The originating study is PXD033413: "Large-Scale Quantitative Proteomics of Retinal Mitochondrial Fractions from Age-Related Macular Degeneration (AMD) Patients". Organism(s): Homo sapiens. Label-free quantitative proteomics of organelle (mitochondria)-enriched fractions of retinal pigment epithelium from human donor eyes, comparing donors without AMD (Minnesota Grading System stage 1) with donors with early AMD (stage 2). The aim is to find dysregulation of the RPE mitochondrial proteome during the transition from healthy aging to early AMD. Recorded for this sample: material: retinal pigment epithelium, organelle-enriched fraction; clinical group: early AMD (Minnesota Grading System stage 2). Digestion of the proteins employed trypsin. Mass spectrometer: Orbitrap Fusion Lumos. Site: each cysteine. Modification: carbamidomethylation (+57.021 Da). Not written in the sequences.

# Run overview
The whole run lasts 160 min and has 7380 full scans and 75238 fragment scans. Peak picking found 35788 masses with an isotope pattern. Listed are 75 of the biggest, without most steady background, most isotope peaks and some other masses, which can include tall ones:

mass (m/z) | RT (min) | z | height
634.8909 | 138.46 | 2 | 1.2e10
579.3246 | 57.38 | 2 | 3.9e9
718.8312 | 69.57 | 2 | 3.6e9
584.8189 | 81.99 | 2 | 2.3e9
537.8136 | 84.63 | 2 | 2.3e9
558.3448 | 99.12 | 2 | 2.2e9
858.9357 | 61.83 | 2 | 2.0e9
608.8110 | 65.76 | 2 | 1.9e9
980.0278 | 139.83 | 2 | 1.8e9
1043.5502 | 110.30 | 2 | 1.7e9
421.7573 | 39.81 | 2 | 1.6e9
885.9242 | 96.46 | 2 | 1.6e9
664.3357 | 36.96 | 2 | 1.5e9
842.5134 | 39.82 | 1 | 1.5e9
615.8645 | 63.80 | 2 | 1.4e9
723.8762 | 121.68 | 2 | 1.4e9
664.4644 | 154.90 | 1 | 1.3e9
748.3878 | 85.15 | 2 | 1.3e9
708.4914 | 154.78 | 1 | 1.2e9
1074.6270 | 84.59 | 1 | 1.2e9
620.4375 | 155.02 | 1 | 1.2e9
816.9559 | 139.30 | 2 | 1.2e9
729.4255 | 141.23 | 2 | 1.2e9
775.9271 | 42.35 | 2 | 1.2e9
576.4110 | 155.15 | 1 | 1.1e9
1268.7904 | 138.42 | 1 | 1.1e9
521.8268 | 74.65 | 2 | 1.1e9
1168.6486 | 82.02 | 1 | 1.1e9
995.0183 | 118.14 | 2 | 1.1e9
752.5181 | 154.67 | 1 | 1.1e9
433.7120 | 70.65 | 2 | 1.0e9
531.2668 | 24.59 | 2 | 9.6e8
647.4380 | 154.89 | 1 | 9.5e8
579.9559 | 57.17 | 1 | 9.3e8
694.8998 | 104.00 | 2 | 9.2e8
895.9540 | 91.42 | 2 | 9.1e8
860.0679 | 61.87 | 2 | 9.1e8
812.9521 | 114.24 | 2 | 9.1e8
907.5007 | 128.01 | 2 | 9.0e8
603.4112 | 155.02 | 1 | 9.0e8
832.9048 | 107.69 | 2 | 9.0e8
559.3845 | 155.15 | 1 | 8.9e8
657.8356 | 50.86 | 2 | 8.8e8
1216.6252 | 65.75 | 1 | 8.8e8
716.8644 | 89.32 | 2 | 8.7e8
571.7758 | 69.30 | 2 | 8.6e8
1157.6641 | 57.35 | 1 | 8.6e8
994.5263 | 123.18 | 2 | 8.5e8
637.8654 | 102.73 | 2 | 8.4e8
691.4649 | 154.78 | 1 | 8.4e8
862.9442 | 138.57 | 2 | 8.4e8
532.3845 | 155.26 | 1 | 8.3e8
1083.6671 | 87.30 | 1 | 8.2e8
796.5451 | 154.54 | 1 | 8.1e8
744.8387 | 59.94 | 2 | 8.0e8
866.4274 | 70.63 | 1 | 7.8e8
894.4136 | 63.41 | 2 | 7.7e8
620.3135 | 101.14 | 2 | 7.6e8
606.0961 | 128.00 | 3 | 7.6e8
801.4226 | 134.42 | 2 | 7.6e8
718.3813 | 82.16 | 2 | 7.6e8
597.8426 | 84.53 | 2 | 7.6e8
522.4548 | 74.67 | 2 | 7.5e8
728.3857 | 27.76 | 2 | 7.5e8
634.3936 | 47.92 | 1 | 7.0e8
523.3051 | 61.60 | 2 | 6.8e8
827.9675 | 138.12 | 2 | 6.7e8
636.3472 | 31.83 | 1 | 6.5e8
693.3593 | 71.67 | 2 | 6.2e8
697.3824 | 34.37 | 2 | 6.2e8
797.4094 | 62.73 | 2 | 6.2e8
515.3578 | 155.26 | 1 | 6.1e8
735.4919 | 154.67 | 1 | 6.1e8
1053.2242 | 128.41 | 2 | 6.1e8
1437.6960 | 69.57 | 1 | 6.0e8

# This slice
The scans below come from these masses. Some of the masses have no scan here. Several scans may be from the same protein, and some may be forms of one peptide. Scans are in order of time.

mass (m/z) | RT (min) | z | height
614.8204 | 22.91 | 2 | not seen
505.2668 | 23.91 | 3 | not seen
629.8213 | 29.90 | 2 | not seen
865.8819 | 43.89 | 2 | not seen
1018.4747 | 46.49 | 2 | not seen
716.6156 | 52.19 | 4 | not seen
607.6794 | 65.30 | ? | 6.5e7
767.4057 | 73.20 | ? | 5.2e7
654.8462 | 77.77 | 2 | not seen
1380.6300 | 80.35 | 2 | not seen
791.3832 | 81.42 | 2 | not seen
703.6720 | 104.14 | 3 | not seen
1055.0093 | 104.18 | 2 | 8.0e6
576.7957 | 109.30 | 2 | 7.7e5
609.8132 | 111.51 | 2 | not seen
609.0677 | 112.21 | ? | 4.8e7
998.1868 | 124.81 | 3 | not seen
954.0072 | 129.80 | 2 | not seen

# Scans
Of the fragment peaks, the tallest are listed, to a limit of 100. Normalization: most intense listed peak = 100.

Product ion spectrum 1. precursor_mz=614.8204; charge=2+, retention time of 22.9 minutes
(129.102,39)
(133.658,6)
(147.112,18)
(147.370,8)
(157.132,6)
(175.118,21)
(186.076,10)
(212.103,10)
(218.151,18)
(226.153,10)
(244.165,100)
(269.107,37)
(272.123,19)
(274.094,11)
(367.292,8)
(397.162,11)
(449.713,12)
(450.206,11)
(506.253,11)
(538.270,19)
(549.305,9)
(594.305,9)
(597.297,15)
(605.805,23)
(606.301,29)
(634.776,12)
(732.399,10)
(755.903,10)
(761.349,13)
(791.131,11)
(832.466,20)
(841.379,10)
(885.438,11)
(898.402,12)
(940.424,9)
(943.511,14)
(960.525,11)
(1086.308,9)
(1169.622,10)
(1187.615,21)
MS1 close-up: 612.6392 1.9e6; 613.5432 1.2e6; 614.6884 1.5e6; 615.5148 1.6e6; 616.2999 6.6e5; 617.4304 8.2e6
Identified fragments: 129.102 -> y1-H2O; 147.112 -> y1; 218.151 -> y2; 269.107 -> b2; 397.162 -> b3; 449.713 -> b7++; 506.253 -> b8++; 549.305 -> y9++; 605.805 -> precursor-H2O++; 606.301 -> precursor-NH3++; 761.349 -> b6; 832.466 -> y7; 898.402 -> b7; 943.511 -> y8-NH3; 960.525 -> y8
Top candidate: MHQHNIHLAK
P(correct): 0.99
From: Nicotinamide/nicotinic acid mononucleotide adenylyltransferase 3 (NMNAT3, Q96T66)

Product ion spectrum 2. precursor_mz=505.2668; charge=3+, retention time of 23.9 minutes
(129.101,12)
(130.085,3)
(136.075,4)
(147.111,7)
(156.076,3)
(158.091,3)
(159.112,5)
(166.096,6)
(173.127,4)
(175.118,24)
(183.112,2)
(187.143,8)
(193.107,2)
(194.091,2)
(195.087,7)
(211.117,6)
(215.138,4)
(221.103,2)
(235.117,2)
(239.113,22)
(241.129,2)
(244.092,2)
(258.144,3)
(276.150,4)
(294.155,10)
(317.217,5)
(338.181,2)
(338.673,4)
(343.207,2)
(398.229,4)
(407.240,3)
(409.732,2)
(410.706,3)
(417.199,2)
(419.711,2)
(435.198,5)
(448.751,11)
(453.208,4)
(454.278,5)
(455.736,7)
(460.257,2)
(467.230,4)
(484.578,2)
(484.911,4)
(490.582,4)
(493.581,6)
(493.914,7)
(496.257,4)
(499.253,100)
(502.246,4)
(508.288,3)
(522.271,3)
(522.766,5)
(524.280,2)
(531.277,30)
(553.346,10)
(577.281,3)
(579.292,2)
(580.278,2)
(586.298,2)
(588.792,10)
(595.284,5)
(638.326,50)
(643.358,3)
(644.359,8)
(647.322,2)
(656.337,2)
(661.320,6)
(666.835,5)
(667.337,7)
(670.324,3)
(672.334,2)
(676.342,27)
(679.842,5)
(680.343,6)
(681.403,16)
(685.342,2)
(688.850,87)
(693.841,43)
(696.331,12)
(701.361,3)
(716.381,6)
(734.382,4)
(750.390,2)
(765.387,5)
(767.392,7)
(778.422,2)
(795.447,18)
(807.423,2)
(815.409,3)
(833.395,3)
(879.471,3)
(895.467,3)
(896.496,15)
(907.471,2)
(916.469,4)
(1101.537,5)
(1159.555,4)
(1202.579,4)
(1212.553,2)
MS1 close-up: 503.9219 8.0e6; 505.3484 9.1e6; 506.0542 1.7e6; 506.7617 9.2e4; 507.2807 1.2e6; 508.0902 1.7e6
Identified fragments: 136.075 -> immonium Y; 158.091 -> y1-NH3; 159.112 -> a2; 175.118 -> y1; 343.207 -> b3; 409.732 -> b7++; 417.199 -> y6++; 460.257 -> b8++; 467.230 -> y3; 524.280 -> b9++; 553.346 -> b5; 577.281 -> y4-H2O; 586.298 -> y9++; 595.284 -> y4; 681.403 -> b6; 696.331 -> y5; 833.395 -> y6
Top candidate: SVRPLQHTQYER
P(correct): 0.85
From: Dolichyl-diphosphooligosaccharide--protein glycosyltransferase 48 kDa subunit (DDOST, P39656)

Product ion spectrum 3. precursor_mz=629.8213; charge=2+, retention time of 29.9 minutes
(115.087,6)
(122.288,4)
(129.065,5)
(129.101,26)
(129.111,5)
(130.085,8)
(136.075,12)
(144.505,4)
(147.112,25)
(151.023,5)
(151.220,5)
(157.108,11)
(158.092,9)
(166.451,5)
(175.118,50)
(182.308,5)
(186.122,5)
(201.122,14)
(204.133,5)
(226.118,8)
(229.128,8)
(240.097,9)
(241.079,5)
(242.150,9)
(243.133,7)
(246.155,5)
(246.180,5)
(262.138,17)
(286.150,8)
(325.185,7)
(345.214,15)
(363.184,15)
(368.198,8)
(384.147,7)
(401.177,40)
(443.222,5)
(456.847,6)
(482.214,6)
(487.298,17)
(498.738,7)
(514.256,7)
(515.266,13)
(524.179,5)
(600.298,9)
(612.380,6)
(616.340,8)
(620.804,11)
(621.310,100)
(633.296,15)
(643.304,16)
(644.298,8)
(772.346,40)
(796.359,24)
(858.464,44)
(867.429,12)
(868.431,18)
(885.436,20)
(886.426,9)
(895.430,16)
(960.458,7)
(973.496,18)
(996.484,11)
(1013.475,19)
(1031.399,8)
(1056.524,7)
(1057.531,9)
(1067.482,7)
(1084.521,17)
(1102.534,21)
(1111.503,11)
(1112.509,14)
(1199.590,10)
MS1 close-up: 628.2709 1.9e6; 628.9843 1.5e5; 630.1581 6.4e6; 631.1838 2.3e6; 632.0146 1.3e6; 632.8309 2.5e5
Identified fragments: 157.108 -> y1-H2O; 158.092 -> y1-NH3; 175.118 -> y1; 229.128 -> y2-NH3; 242.150 -> LQ internal; 243.133 -> LE internal; 246.155 -> y2; 286.150 -> b2; 384.147 -> b3-NH3; 401.177 -> b3; 443.222 -> b7++; 487.298 -> y4; 498.738 -> b8-NH3++; 514.256 -> b4; 616.340 -> y5; 621.310 -> precursor-NH3++; 643.304 -> b5; 772.346 -> b6; 858.464 -> y7; 867.429 -> b7-H2O; 885.436 -> b7; 973.496 -> y8; 1013.475 -> b8; 1056.524 -> a9; 1057.531 -> a9 isotope; 1084.521 -> b9; 1102.534 -> y9
Top candidate: REDLEELQAR
P(correct): 0.99
From: NADH-cytochrome b5 reductase 1 (CYB5R1, Q9UHQ9)

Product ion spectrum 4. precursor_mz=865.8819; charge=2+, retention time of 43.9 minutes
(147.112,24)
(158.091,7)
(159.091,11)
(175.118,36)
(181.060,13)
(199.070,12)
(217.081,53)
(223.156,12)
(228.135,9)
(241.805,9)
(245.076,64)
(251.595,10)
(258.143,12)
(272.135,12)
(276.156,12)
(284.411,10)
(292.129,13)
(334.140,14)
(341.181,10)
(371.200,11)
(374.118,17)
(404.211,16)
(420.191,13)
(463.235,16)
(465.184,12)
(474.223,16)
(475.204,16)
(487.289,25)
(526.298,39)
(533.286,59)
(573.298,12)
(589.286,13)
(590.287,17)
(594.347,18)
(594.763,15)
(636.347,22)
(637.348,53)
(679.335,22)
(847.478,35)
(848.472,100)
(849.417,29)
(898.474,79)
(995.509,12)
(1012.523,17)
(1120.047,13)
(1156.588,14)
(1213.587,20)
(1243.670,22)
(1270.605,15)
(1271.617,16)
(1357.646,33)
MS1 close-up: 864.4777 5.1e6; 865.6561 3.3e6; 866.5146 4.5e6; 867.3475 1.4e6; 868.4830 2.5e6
Identified fragments: 147.112 -> y1; 217.081 -> a2; 245.076 -> b2; 258.143 -> y2-H2O; 276.156 -> y2; 374.118 -> b3; 526.298 -> y4; 636.347 -> y5-H2O; 679.335 -> y13++; 898.474 -> y7; 995.509 -> y8-NH3; 1012.523 -> y8; 1156.588 -> y10; 1213.587 -> y11; 1270.605 -> y12; 1271.617 -> y12 isotope; 1357.646 -> y13
Top candidate: DEESGGGSNPFQHLEK
P(correct): 0.99
From: Coatomer subunit gamma-1 (COPG1, Q9Y678)

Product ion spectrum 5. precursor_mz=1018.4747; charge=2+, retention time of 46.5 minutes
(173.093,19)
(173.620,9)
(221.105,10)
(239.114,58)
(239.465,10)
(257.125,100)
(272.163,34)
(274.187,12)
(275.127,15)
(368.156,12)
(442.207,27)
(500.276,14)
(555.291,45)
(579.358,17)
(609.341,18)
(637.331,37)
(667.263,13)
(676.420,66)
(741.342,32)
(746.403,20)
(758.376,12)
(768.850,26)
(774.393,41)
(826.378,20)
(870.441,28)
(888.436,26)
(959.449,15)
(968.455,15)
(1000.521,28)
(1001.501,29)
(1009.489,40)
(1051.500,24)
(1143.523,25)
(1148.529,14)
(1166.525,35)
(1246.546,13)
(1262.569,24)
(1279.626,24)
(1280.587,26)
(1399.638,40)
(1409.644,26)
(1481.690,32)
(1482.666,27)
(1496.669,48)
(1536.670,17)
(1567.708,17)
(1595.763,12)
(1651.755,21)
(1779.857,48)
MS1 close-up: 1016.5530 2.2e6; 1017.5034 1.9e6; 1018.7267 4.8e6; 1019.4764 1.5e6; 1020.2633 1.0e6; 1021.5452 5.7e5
Identified fragments: 173.093 -> b2; 239.114 -> y2-H2O; 257.125 -> y2; 272.163 -> b3; 275.127 -> HH internal; 368.156 -> y3-NH3; 442.207 -> y4; 500.276 -> b5; 555.291 -> y5; 609.341 -> a6; 637.331 -> b6; 741.342 -> b13++; 746.403 -> a7; 768.850 -> y13++; 774.393 -> b7; 826.378 -> b15++; 870.441 -> y8; 888.436 -> b8; 959.449 -> y17-NH3++; 1009.489 -> precursor-H2O++; 1051.500 -> b9; 1148.529 -> y10; 1166.525 -> b10; 1262.569 -> y11; 1279.626 -> b11; 1399.638 -> y12; 1481.690 -> b13; 1536.670 -> y13; 1651.755 -> b15; 1779.857 -> b16
Top candidate: TAVIDHHNYDISDLGQHT
P(correct): 0.99
From: Dolichyl-diphosphooligosaccharide--protein glycosyltransferase 48 kDa subunit (DDOST, P39656)

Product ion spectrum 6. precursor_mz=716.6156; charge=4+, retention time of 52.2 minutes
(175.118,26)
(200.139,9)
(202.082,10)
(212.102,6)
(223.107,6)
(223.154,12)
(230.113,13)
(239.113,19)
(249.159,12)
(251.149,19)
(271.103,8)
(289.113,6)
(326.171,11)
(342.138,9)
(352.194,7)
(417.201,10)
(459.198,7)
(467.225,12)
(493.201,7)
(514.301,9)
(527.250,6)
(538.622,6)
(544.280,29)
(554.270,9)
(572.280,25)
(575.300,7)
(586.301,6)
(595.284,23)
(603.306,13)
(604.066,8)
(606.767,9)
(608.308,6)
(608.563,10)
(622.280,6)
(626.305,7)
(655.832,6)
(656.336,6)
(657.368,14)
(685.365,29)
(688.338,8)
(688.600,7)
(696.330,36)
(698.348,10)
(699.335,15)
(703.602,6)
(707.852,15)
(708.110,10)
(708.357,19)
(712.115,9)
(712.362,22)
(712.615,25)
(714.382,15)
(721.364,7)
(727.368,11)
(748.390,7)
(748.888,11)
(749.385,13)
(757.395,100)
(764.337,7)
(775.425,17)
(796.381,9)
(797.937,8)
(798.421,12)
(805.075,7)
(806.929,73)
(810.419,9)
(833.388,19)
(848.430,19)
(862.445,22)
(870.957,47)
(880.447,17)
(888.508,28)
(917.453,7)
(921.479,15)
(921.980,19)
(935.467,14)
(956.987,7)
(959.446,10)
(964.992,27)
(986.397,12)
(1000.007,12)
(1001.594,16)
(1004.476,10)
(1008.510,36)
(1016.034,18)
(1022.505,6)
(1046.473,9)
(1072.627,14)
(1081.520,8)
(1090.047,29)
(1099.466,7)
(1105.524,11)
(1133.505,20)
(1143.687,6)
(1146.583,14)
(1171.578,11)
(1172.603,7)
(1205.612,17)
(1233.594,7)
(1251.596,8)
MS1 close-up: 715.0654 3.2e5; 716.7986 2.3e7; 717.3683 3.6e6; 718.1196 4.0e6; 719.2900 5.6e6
Relative to scan 2, this peptide measures about 1349.65 Da heavier. Shared peaks include scan 2's y1, y3, y4, y5, y6, y6++ and y9++.
Identified fragments: 175.118 -> y1; 212.102 -> TQ-H2O internal; 223.154 -> HL-CO internal; 230.113 -> TQ internal; 239.113 -> TH internal; 251.149 -> HL internal; 352.194 -> THL internal; 417.201 -> y6++; 459.198 -> GYTH internal; 467.225 -> y3; 554.270 -> b5-H2O; 572.280 -> b5; 586.301 -> y9++; 595.284 -> y4; 626.305 -> b11++; 655.832 -> y10-NH3++; 656.336 -> y10-NH3++ isotope; 657.368 -> a6; 685.365 -> b6; 696.330 -> y5; 712.115 -> precursor-H2O++++; 712.362 -> precursor-NH3++++; 712.615 -> precursor-NH3++++ isotope; 748.390 -> y12-H2O++; 748.888 -> y12-NH3++; 749.385 -> y12-NH3++ isotope; 757.395 -> y12++; 797.937 -> y13-H2O++; 798.421 -> y13-NH3++; 806.929 -> y13++; 810.419 -> y20+++; 833.388 -> y6; 848.430 -> b7; 862.445 -> y14-NH3++; 870.957 -> y14++; 917.453 -> y23+++; 921.479 -> y15++; 921.980 -> y15++ isotope; 935.467 -> b8; 964.992 -> y16++; 1000.007 -> y17-NH3++; 1004.476 -> b9-H2O; 1008.510 -> y17++; 1016.034 -> b18++; 1022.505 -> b9; 1081.520 -> y18-NH3++; 1090.047 -> y18++; 1105.524 -> b10-H2O; 1146.583 -> y19++; 1171.578 -> y9; 1233.594 -> b11-H2O; 1251.596 -> b11
Top candidate: LGYTHLYSSTQVSVRPLQHTQYER
P(correct): 0.99
From: Dolichyl-diphosphooligosaccharide--protein glycosyltransferase 48 kDa subunit (DDOST, P39656)
Apparently also in the isolation window: GLQSSYSEEYLR/2 at m/z 716.34, with 796.381 -> y6; 959.446 -> y7; 1046.473 -> y8; 1133.505 -> y9

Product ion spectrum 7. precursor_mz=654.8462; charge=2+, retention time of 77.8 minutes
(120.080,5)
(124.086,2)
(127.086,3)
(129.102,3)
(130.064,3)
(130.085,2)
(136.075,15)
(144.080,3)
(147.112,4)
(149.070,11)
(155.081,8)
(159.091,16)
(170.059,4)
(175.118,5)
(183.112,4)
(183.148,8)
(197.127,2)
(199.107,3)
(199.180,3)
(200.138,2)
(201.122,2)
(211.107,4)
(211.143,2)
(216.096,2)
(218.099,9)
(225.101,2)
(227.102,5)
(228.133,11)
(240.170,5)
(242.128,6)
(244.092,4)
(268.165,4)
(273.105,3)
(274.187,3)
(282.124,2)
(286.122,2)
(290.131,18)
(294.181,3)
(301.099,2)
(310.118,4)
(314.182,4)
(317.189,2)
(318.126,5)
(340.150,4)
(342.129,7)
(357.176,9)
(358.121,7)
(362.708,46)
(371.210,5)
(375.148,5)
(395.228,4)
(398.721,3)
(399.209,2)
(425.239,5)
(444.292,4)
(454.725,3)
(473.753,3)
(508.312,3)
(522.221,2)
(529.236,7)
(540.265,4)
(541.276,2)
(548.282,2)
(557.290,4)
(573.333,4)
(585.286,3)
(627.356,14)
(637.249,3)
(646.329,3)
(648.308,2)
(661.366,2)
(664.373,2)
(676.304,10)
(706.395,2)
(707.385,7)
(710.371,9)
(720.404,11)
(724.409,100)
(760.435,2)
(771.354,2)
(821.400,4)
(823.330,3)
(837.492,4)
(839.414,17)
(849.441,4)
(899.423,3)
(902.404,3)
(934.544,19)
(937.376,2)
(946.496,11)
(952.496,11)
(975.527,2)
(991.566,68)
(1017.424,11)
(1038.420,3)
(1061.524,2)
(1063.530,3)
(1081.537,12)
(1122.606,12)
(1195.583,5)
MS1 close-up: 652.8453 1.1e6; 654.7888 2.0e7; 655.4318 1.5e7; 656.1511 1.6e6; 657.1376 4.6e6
Identified fragments: 127.086 -> GP-CO internal; 155.081 -> GP internal; 159.091 -> immonium W; 175.118 -> y1; 183.148 -> PI-CO internal; 211.143 -> PI internal; 268.165 -> GPI internal; 286.122 -> MGP internal; 290.131 -> a2; 314.182 -> y6++; 318.126 -> b2; 362.708 -> y7++; 375.148 -> b3; 557.290 -> a5; 585.286 -> b5; 627.356 -> y6; 646.329 -> precursor-NH3++; 707.385 -> y7-NH3; 724.409 -> y7; 837.492 -> y8; 934.544 -> y9; 991.566 -> y10; 1063.530 -> b10; 1122.606 -> y11
Top candidate: WMGPIPPAVNAR
P(correct): 0.99
From: Glutathione S-transferase kappa 1 (GSTK1, Q9Y2Q3)
Apparently also in the isolation window: ERNEFPEDPEFEAVVR/3 at m/z 654.98, with 274.187 -> y2; 444.292 -> y4; 529.236 -> b4; 573.333 -> y5; 676.304 -> b5; 720.404 -> y6; 849.441 -> y7; 902.404 -> b7; 946.496 -> y8; 1017.424 -> b8; 1061.524 -> y9

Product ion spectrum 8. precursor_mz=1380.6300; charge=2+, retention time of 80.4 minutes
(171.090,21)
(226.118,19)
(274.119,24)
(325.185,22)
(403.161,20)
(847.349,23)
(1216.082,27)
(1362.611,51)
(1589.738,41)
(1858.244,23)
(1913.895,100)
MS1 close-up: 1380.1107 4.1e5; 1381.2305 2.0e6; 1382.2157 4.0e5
Identified fragments: 226.118 -> QP internal; 274.119 -> b2; 325.185 -> PQV internal; 403.161 -> b3; 847.349 -> b7; 1362.611 -> y11; 1589.738 -> y13; 1913.895 -> y16
Top candidate: SWESQTQPQVQVQDEEITEDDLR
P(correct): 0.60
From: Syntaxin-7 (STX7, O15400), if the peptide is right

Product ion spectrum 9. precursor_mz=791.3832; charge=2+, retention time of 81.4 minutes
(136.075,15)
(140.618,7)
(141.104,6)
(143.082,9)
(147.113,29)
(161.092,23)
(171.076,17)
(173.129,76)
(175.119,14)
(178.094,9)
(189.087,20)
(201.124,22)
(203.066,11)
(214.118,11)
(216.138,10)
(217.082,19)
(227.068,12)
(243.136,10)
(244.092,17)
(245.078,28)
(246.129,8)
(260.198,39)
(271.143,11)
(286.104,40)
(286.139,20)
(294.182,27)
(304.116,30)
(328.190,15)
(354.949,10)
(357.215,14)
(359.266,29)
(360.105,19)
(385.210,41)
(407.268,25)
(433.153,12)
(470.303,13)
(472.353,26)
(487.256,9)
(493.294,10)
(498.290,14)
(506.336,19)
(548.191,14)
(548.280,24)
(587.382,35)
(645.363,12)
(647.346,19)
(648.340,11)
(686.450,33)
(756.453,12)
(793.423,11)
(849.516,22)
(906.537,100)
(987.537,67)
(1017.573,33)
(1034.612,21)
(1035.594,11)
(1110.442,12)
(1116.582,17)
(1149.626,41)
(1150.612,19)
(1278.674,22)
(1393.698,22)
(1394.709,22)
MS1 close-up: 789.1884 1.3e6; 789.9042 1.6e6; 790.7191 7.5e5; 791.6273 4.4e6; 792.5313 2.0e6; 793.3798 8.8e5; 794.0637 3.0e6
Identified fragments: 136.075 -> immonium Y; 147.113 -> y1; 161.092 -> a2; 171.076 -> b2-H2O; 189.087 -> b2; 203.066 -> SD internal; 217.082 -> DE-CO internal; 227.068 -> DE-H2O internal; 245.078 -> DE internal; 260.198 -> y2; 286.104 -> b3-H2O; 304.116 -> b3; 328.190 -> VDL internal; 359.266 -> y3; 360.105 -> DED internal; 433.153 -> b4; 472.353 -> y4; 548.191 -> b5; 587.382 -> y5; 686.450 -> y6; 849.516 -> y7; 906.537 -> y8; 1017.573 -> y9-NH3; 1034.612 -> y9; 1110.442 -> b10; 1149.626 -> y10; 1278.674 -> y11; 1393.698 -> y12; 1394.709 -> y12 isotope
Top candidate: TSDEDQGYVDLVIK
P(correct): 0.99
From: NADH-cytochrome b5 reductase 1 (CYB5R1, Q9UHQ9)

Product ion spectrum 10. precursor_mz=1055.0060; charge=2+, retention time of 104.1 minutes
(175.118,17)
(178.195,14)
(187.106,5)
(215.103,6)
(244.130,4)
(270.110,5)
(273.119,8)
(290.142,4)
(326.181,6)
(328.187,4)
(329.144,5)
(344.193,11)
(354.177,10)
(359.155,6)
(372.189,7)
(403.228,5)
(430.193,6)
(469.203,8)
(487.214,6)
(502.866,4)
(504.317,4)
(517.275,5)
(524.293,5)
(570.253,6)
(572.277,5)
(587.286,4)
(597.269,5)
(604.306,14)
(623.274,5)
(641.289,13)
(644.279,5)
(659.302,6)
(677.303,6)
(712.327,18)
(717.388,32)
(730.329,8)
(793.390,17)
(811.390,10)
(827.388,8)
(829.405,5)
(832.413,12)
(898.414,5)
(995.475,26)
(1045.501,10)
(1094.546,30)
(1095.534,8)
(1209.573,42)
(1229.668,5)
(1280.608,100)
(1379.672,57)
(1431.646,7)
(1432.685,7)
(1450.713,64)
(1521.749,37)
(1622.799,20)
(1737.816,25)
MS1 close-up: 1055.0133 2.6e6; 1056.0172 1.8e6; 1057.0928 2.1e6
Identified fragments: 175.118 -> y1; 187.106 -> VD-CO internal; 215.103 -> VD internal; 244.130 -> TAA internal; 273.119 -> b4; 290.142 -> y2; 329.144 -> GGVD internal; 344.193 -> a5; 354.177 -> b5-H2O; 359.155 -> DTAA internal; 372.189 -> b5; 403.228 -> y3; 430.193 -> DISN internal; 469.203 -> b6-H2O; 487.214 -> b6; 517.275 -> y4; 570.253 -> b7-H2O; 604.306 -> y5; 641.289 -> b8-H2O; 659.302 -> b8; 712.327 -> b9-H2O; 717.388 -> y6; 730.329 -> b9; 811.390 -> b10-H2O; 829.405 -> b10; 832.413 -> y7; 995.475 -> y8; 1094.546 -> y9; 1209.573 -> y10; 1280.608 -> y11; 1379.672 -> y12; 1450.713 -> y13; 1521.749 -> y14; 1622.799 -> y15; 1737.816 -> y16
Top candidate: GTGGVDTAAVADVYDISNIDR
P(correct): 0.99
From: Creatine kinase S-type, mitochondrial (CKMT2, P17540)

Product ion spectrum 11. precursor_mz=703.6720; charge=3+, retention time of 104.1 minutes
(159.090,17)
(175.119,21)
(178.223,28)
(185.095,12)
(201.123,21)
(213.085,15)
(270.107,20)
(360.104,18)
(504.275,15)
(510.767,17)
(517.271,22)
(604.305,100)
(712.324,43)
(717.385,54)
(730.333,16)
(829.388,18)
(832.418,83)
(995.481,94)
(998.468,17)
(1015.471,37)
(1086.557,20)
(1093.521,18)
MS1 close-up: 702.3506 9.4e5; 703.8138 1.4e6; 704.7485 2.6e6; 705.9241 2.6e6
Same neutral mass as scan 10, in a different charge state and at about the same time. Shared peaks include that scan's b9, y1, y4, y5, y6, y7 and y8.
Identified fragments: 175.119 -> y1; 201.123 -> IS internal; 517.271 -> y4; 604.305 -> y5; 712.324 -> b9-H2O; 717.385 -> y6; 730.333 -> b9; 832.418 -> y7; 995.481 -> y8; 1015.471 -> b12
Top candidate: GTGGVDTAAVADVYDISNIDR
P(correct): 0.90
From: Creatine kinase S-type, mitochondrial (CKMT2, P17540)

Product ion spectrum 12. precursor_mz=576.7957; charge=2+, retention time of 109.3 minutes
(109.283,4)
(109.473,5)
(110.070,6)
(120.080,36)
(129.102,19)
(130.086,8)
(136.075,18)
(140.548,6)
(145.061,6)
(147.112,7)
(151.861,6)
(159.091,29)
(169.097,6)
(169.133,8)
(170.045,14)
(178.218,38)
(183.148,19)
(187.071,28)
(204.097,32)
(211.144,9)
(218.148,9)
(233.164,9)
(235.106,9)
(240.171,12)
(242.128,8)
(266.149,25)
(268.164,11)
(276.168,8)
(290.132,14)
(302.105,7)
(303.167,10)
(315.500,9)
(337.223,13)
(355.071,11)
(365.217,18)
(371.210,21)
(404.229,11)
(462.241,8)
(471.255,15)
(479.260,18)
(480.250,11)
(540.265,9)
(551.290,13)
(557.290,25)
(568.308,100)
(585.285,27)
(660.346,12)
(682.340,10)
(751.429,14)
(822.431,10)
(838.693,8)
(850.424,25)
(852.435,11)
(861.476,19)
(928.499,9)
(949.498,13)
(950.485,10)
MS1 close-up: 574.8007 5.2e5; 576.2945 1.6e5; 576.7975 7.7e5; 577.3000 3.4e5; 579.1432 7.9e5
Compared with scan 7, the neutral mass is about 156.10 Da lighter. The peaks in common include scan 7's b5. Moved by the same mass: that scan's y6 to 471.255 (y5 here), y7 to 568.308 (y6 here).
Identified fragments: 159.091 -> immonium W; 187.071 -> y2-NH3; 204.097 -> y2; 266.149 -> PPA internal; 268.164 -> GPI internal; 290.132 -> a2; 303.167 -> y3; 365.217 -> GPIP internal; 471.255 -> y5; 479.260 -> PPAVN internal; 557.290 -> a5; 568.308 -> y6; 585.285 -> b5; 682.340 -> b6; 822.431 -> a8; 850.424 -> b8; 949.498 -> b9
Top candidate: WMGPIPPAVNA
P(correct): 0.55
From: Glutathione S-transferase kappa 1 (GSTK1, Q9Y2Q3), if the peptide is right

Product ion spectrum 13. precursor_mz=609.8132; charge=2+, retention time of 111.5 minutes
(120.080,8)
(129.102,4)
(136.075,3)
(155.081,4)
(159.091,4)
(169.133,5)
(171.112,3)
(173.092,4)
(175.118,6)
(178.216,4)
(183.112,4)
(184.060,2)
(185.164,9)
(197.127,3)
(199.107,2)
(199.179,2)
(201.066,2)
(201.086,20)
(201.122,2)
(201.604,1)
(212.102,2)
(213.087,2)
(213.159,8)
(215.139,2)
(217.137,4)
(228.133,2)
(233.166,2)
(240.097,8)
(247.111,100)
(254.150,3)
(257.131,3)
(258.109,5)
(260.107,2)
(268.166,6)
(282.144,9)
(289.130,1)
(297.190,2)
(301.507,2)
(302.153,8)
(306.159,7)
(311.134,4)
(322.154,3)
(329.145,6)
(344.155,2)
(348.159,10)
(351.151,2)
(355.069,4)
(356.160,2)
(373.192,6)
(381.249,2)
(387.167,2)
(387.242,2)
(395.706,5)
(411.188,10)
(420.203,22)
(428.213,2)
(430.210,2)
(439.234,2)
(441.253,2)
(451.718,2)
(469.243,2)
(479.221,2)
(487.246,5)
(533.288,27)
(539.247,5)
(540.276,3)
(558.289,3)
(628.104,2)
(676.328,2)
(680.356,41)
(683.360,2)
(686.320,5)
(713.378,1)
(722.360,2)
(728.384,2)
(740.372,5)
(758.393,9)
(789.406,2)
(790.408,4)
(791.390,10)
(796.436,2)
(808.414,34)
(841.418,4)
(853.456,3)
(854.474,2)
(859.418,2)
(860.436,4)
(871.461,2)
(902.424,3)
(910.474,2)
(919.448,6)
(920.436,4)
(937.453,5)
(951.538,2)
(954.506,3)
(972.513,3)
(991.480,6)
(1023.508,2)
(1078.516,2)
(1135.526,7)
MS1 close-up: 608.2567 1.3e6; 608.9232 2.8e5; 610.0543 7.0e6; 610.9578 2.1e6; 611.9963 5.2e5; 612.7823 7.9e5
Identified fragments: 171.112 -> b2; 247.111 -> y2; 302.153 -> b3; 348.159 -> y3; 373.192 -> GMIA internal; 676.328 -> y7; 683.360 -> b8-H2O; 740.372 -> b9-H2O; 758.393 -> b9; 853.456 -> b10-H2O; 871.461 -> b10; 954.506 -> b11-H2O; 972.513 -> b11
Top candidate: LGMIAGGTGITPM
P(correct): 0.98
From: NADH-cytochrome b5 reductase 1 (CYB5R1, Q9UHQ9) (or a close relative)

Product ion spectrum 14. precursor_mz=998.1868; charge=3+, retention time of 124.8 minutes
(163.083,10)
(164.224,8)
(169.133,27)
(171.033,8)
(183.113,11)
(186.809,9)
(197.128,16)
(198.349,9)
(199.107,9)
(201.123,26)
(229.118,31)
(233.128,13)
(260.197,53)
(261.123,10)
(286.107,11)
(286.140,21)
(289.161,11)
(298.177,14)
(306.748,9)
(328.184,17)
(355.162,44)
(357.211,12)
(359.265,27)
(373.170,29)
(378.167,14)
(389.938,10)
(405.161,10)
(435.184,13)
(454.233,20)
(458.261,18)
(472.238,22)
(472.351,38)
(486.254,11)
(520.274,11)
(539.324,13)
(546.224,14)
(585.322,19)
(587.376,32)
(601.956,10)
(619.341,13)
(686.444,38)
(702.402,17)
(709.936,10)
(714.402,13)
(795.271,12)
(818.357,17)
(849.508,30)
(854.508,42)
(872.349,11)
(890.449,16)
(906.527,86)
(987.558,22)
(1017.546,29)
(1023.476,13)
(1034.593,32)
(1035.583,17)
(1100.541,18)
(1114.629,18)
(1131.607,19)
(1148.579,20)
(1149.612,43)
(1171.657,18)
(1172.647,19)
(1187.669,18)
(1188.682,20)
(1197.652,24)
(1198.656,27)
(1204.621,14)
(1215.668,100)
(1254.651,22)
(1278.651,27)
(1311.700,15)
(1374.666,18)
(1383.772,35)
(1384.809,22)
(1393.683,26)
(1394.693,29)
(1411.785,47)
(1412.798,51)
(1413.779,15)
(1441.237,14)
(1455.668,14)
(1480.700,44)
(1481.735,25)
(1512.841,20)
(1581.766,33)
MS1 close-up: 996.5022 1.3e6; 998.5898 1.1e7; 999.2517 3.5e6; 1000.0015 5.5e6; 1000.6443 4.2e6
Relative to scan 9, this peptide measures about 1410.79 Da heavier. Recurring here: that scan's y5, y6, y7, y8, y9, y10, y11 and y12.
Identified fragments: 169.133 -> PV-CO internal; 197.128 -> PV internal; 199.107 -> TP internal; 201.123 -> a2; 229.118 -> b2; 233.128 -> PY-CO internal; 260.197 -> y2; 261.123 -> PY internal; 286.140 -> b3; 298.177 -> TPV internal; 328.184 -> VDL internal; 355.162 -> b4-H2O; 357.211 -> GSLV internal; 359.265 -> y3; 373.170 -> b4; 378.167 -> YVD internal; 435.184 -> GYVD internal; 458.261 -> a5; 472.351 -> y4; 486.254 -> b5; 585.322 -> b6; 587.376 -> y5; 686.444 -> y6; 849.508 -> y7; 854.508 -> b8; 906.527 -> y8; 1034.593 -> y9; 1114.629 -> b10; 1131.607 -> y10-H2O; 1149.612 -> y10; 1187.669 -> a11; 1188.682 -> a11 isotope; 1197.652 -> b11-H2O; 1198.656 -> b11-NH3; 1204.621 -> y21++; 1215.668 -> b11; 1278.651 -> y11; 1393.683 -> y12; 1394.693 -> y12 isotope; 1411.785 -> b13; 1412.798 -> b13 isotope; 1480.700 -> y13; 1512.841 -> b14; 1581.766 -> y14
Top candidate: IDGSLVIRPYTPVTSDEDQGYVDLVIK
P(correct): 0.99
From: NADH-cytochrome b5 reductase 1 (CYB5R1, Q9UHQ9)

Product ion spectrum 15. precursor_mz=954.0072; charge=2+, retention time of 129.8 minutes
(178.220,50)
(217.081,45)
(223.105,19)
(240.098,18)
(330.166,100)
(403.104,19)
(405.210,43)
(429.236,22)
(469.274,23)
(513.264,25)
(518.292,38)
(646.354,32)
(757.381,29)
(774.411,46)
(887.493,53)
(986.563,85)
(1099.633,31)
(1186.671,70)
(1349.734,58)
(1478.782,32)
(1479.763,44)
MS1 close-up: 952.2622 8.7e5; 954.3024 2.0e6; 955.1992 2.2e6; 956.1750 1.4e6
Identified fragments: 217.081 -> b2; 330.166 -> b3; 405.210 -> y4; 429.236 -> b4; 469.274 -> VIQQ internal; 518.292 -> y5; 646.354 -> y6; 757.381 -> y7-NH3; 774.411 -> y7; 887.493 -> y8; 986.563 -> y9; 1099.633 -> y10; 1186.671 -> y11; 1349.734 -> y12; 1478.782 -> y13
Top candidate: TDLVEYSIVIQQLSNGK
P(correct): 0.99
From: Dolichyl-diphosphooligosaccharide--protein glycosyltransferase 48 kDa subunit (DDOST, P39656)

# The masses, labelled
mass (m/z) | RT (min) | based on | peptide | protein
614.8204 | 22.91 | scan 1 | MHQHNIHLAK | NMNAT3
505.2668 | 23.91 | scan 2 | SVRPLQHTQYER | DDOST
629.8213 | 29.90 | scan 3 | REDLEELQAR | CYB5R1
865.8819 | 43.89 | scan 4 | DEESGGGSNPFQHLEK | COPG1
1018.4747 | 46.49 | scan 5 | TAVIDHHNYDISDLGQHT | DDOST
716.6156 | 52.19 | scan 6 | LGYTHLYSSTQVSVRPLQHTQYER | DDOST
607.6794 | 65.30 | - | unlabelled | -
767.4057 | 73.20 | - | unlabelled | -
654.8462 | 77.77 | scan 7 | WMGPIPPAVNAR | GSTK1
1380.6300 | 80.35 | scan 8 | SWESQTQPQVQVQDEEITEDDLR (uncertain) | STX7, if the peptide is right
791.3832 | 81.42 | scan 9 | TSDEDQGYVDLVIK | CYB5R1
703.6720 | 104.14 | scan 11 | GTGGVDTAAVADVYDISNIDR | CKMT2
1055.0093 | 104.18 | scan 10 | GTGGVDTAAVADVYDISNIDR | CKMT2
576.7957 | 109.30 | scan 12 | WMGPIPPAVNA (uncertain) | GSTK1, if the peptide is right
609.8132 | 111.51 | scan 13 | LGMIAGGTGITPM | CYB5R1 (or a close relative)
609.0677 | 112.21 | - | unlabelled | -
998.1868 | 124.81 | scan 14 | IDGSLVIRPYTPVTSDEDQGYVDLVIK | CYB5R1
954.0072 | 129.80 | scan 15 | TDLVEYSIVIQQLSNGK | DDOST

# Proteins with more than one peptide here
- Scans 2, 5, 6 and 15: 4 peptides of Dolichyl-diphosphooligosaccharide--protein glycosyltransferase 48 kDa subunit (DDOST, P39656). These scans cover residues 154-171, 328-344 and 397-420 of its 456 residues.
- Scans 3, 9, 13 and 14: 4 peptides of NADH-cytochrome b5 reductase 1 (CYB5R1, Q9UHQ9). These scans cover residues 89-115, 179-191 and 223-232 of its 305 residues. 1 of the peptides could also come from a close relative.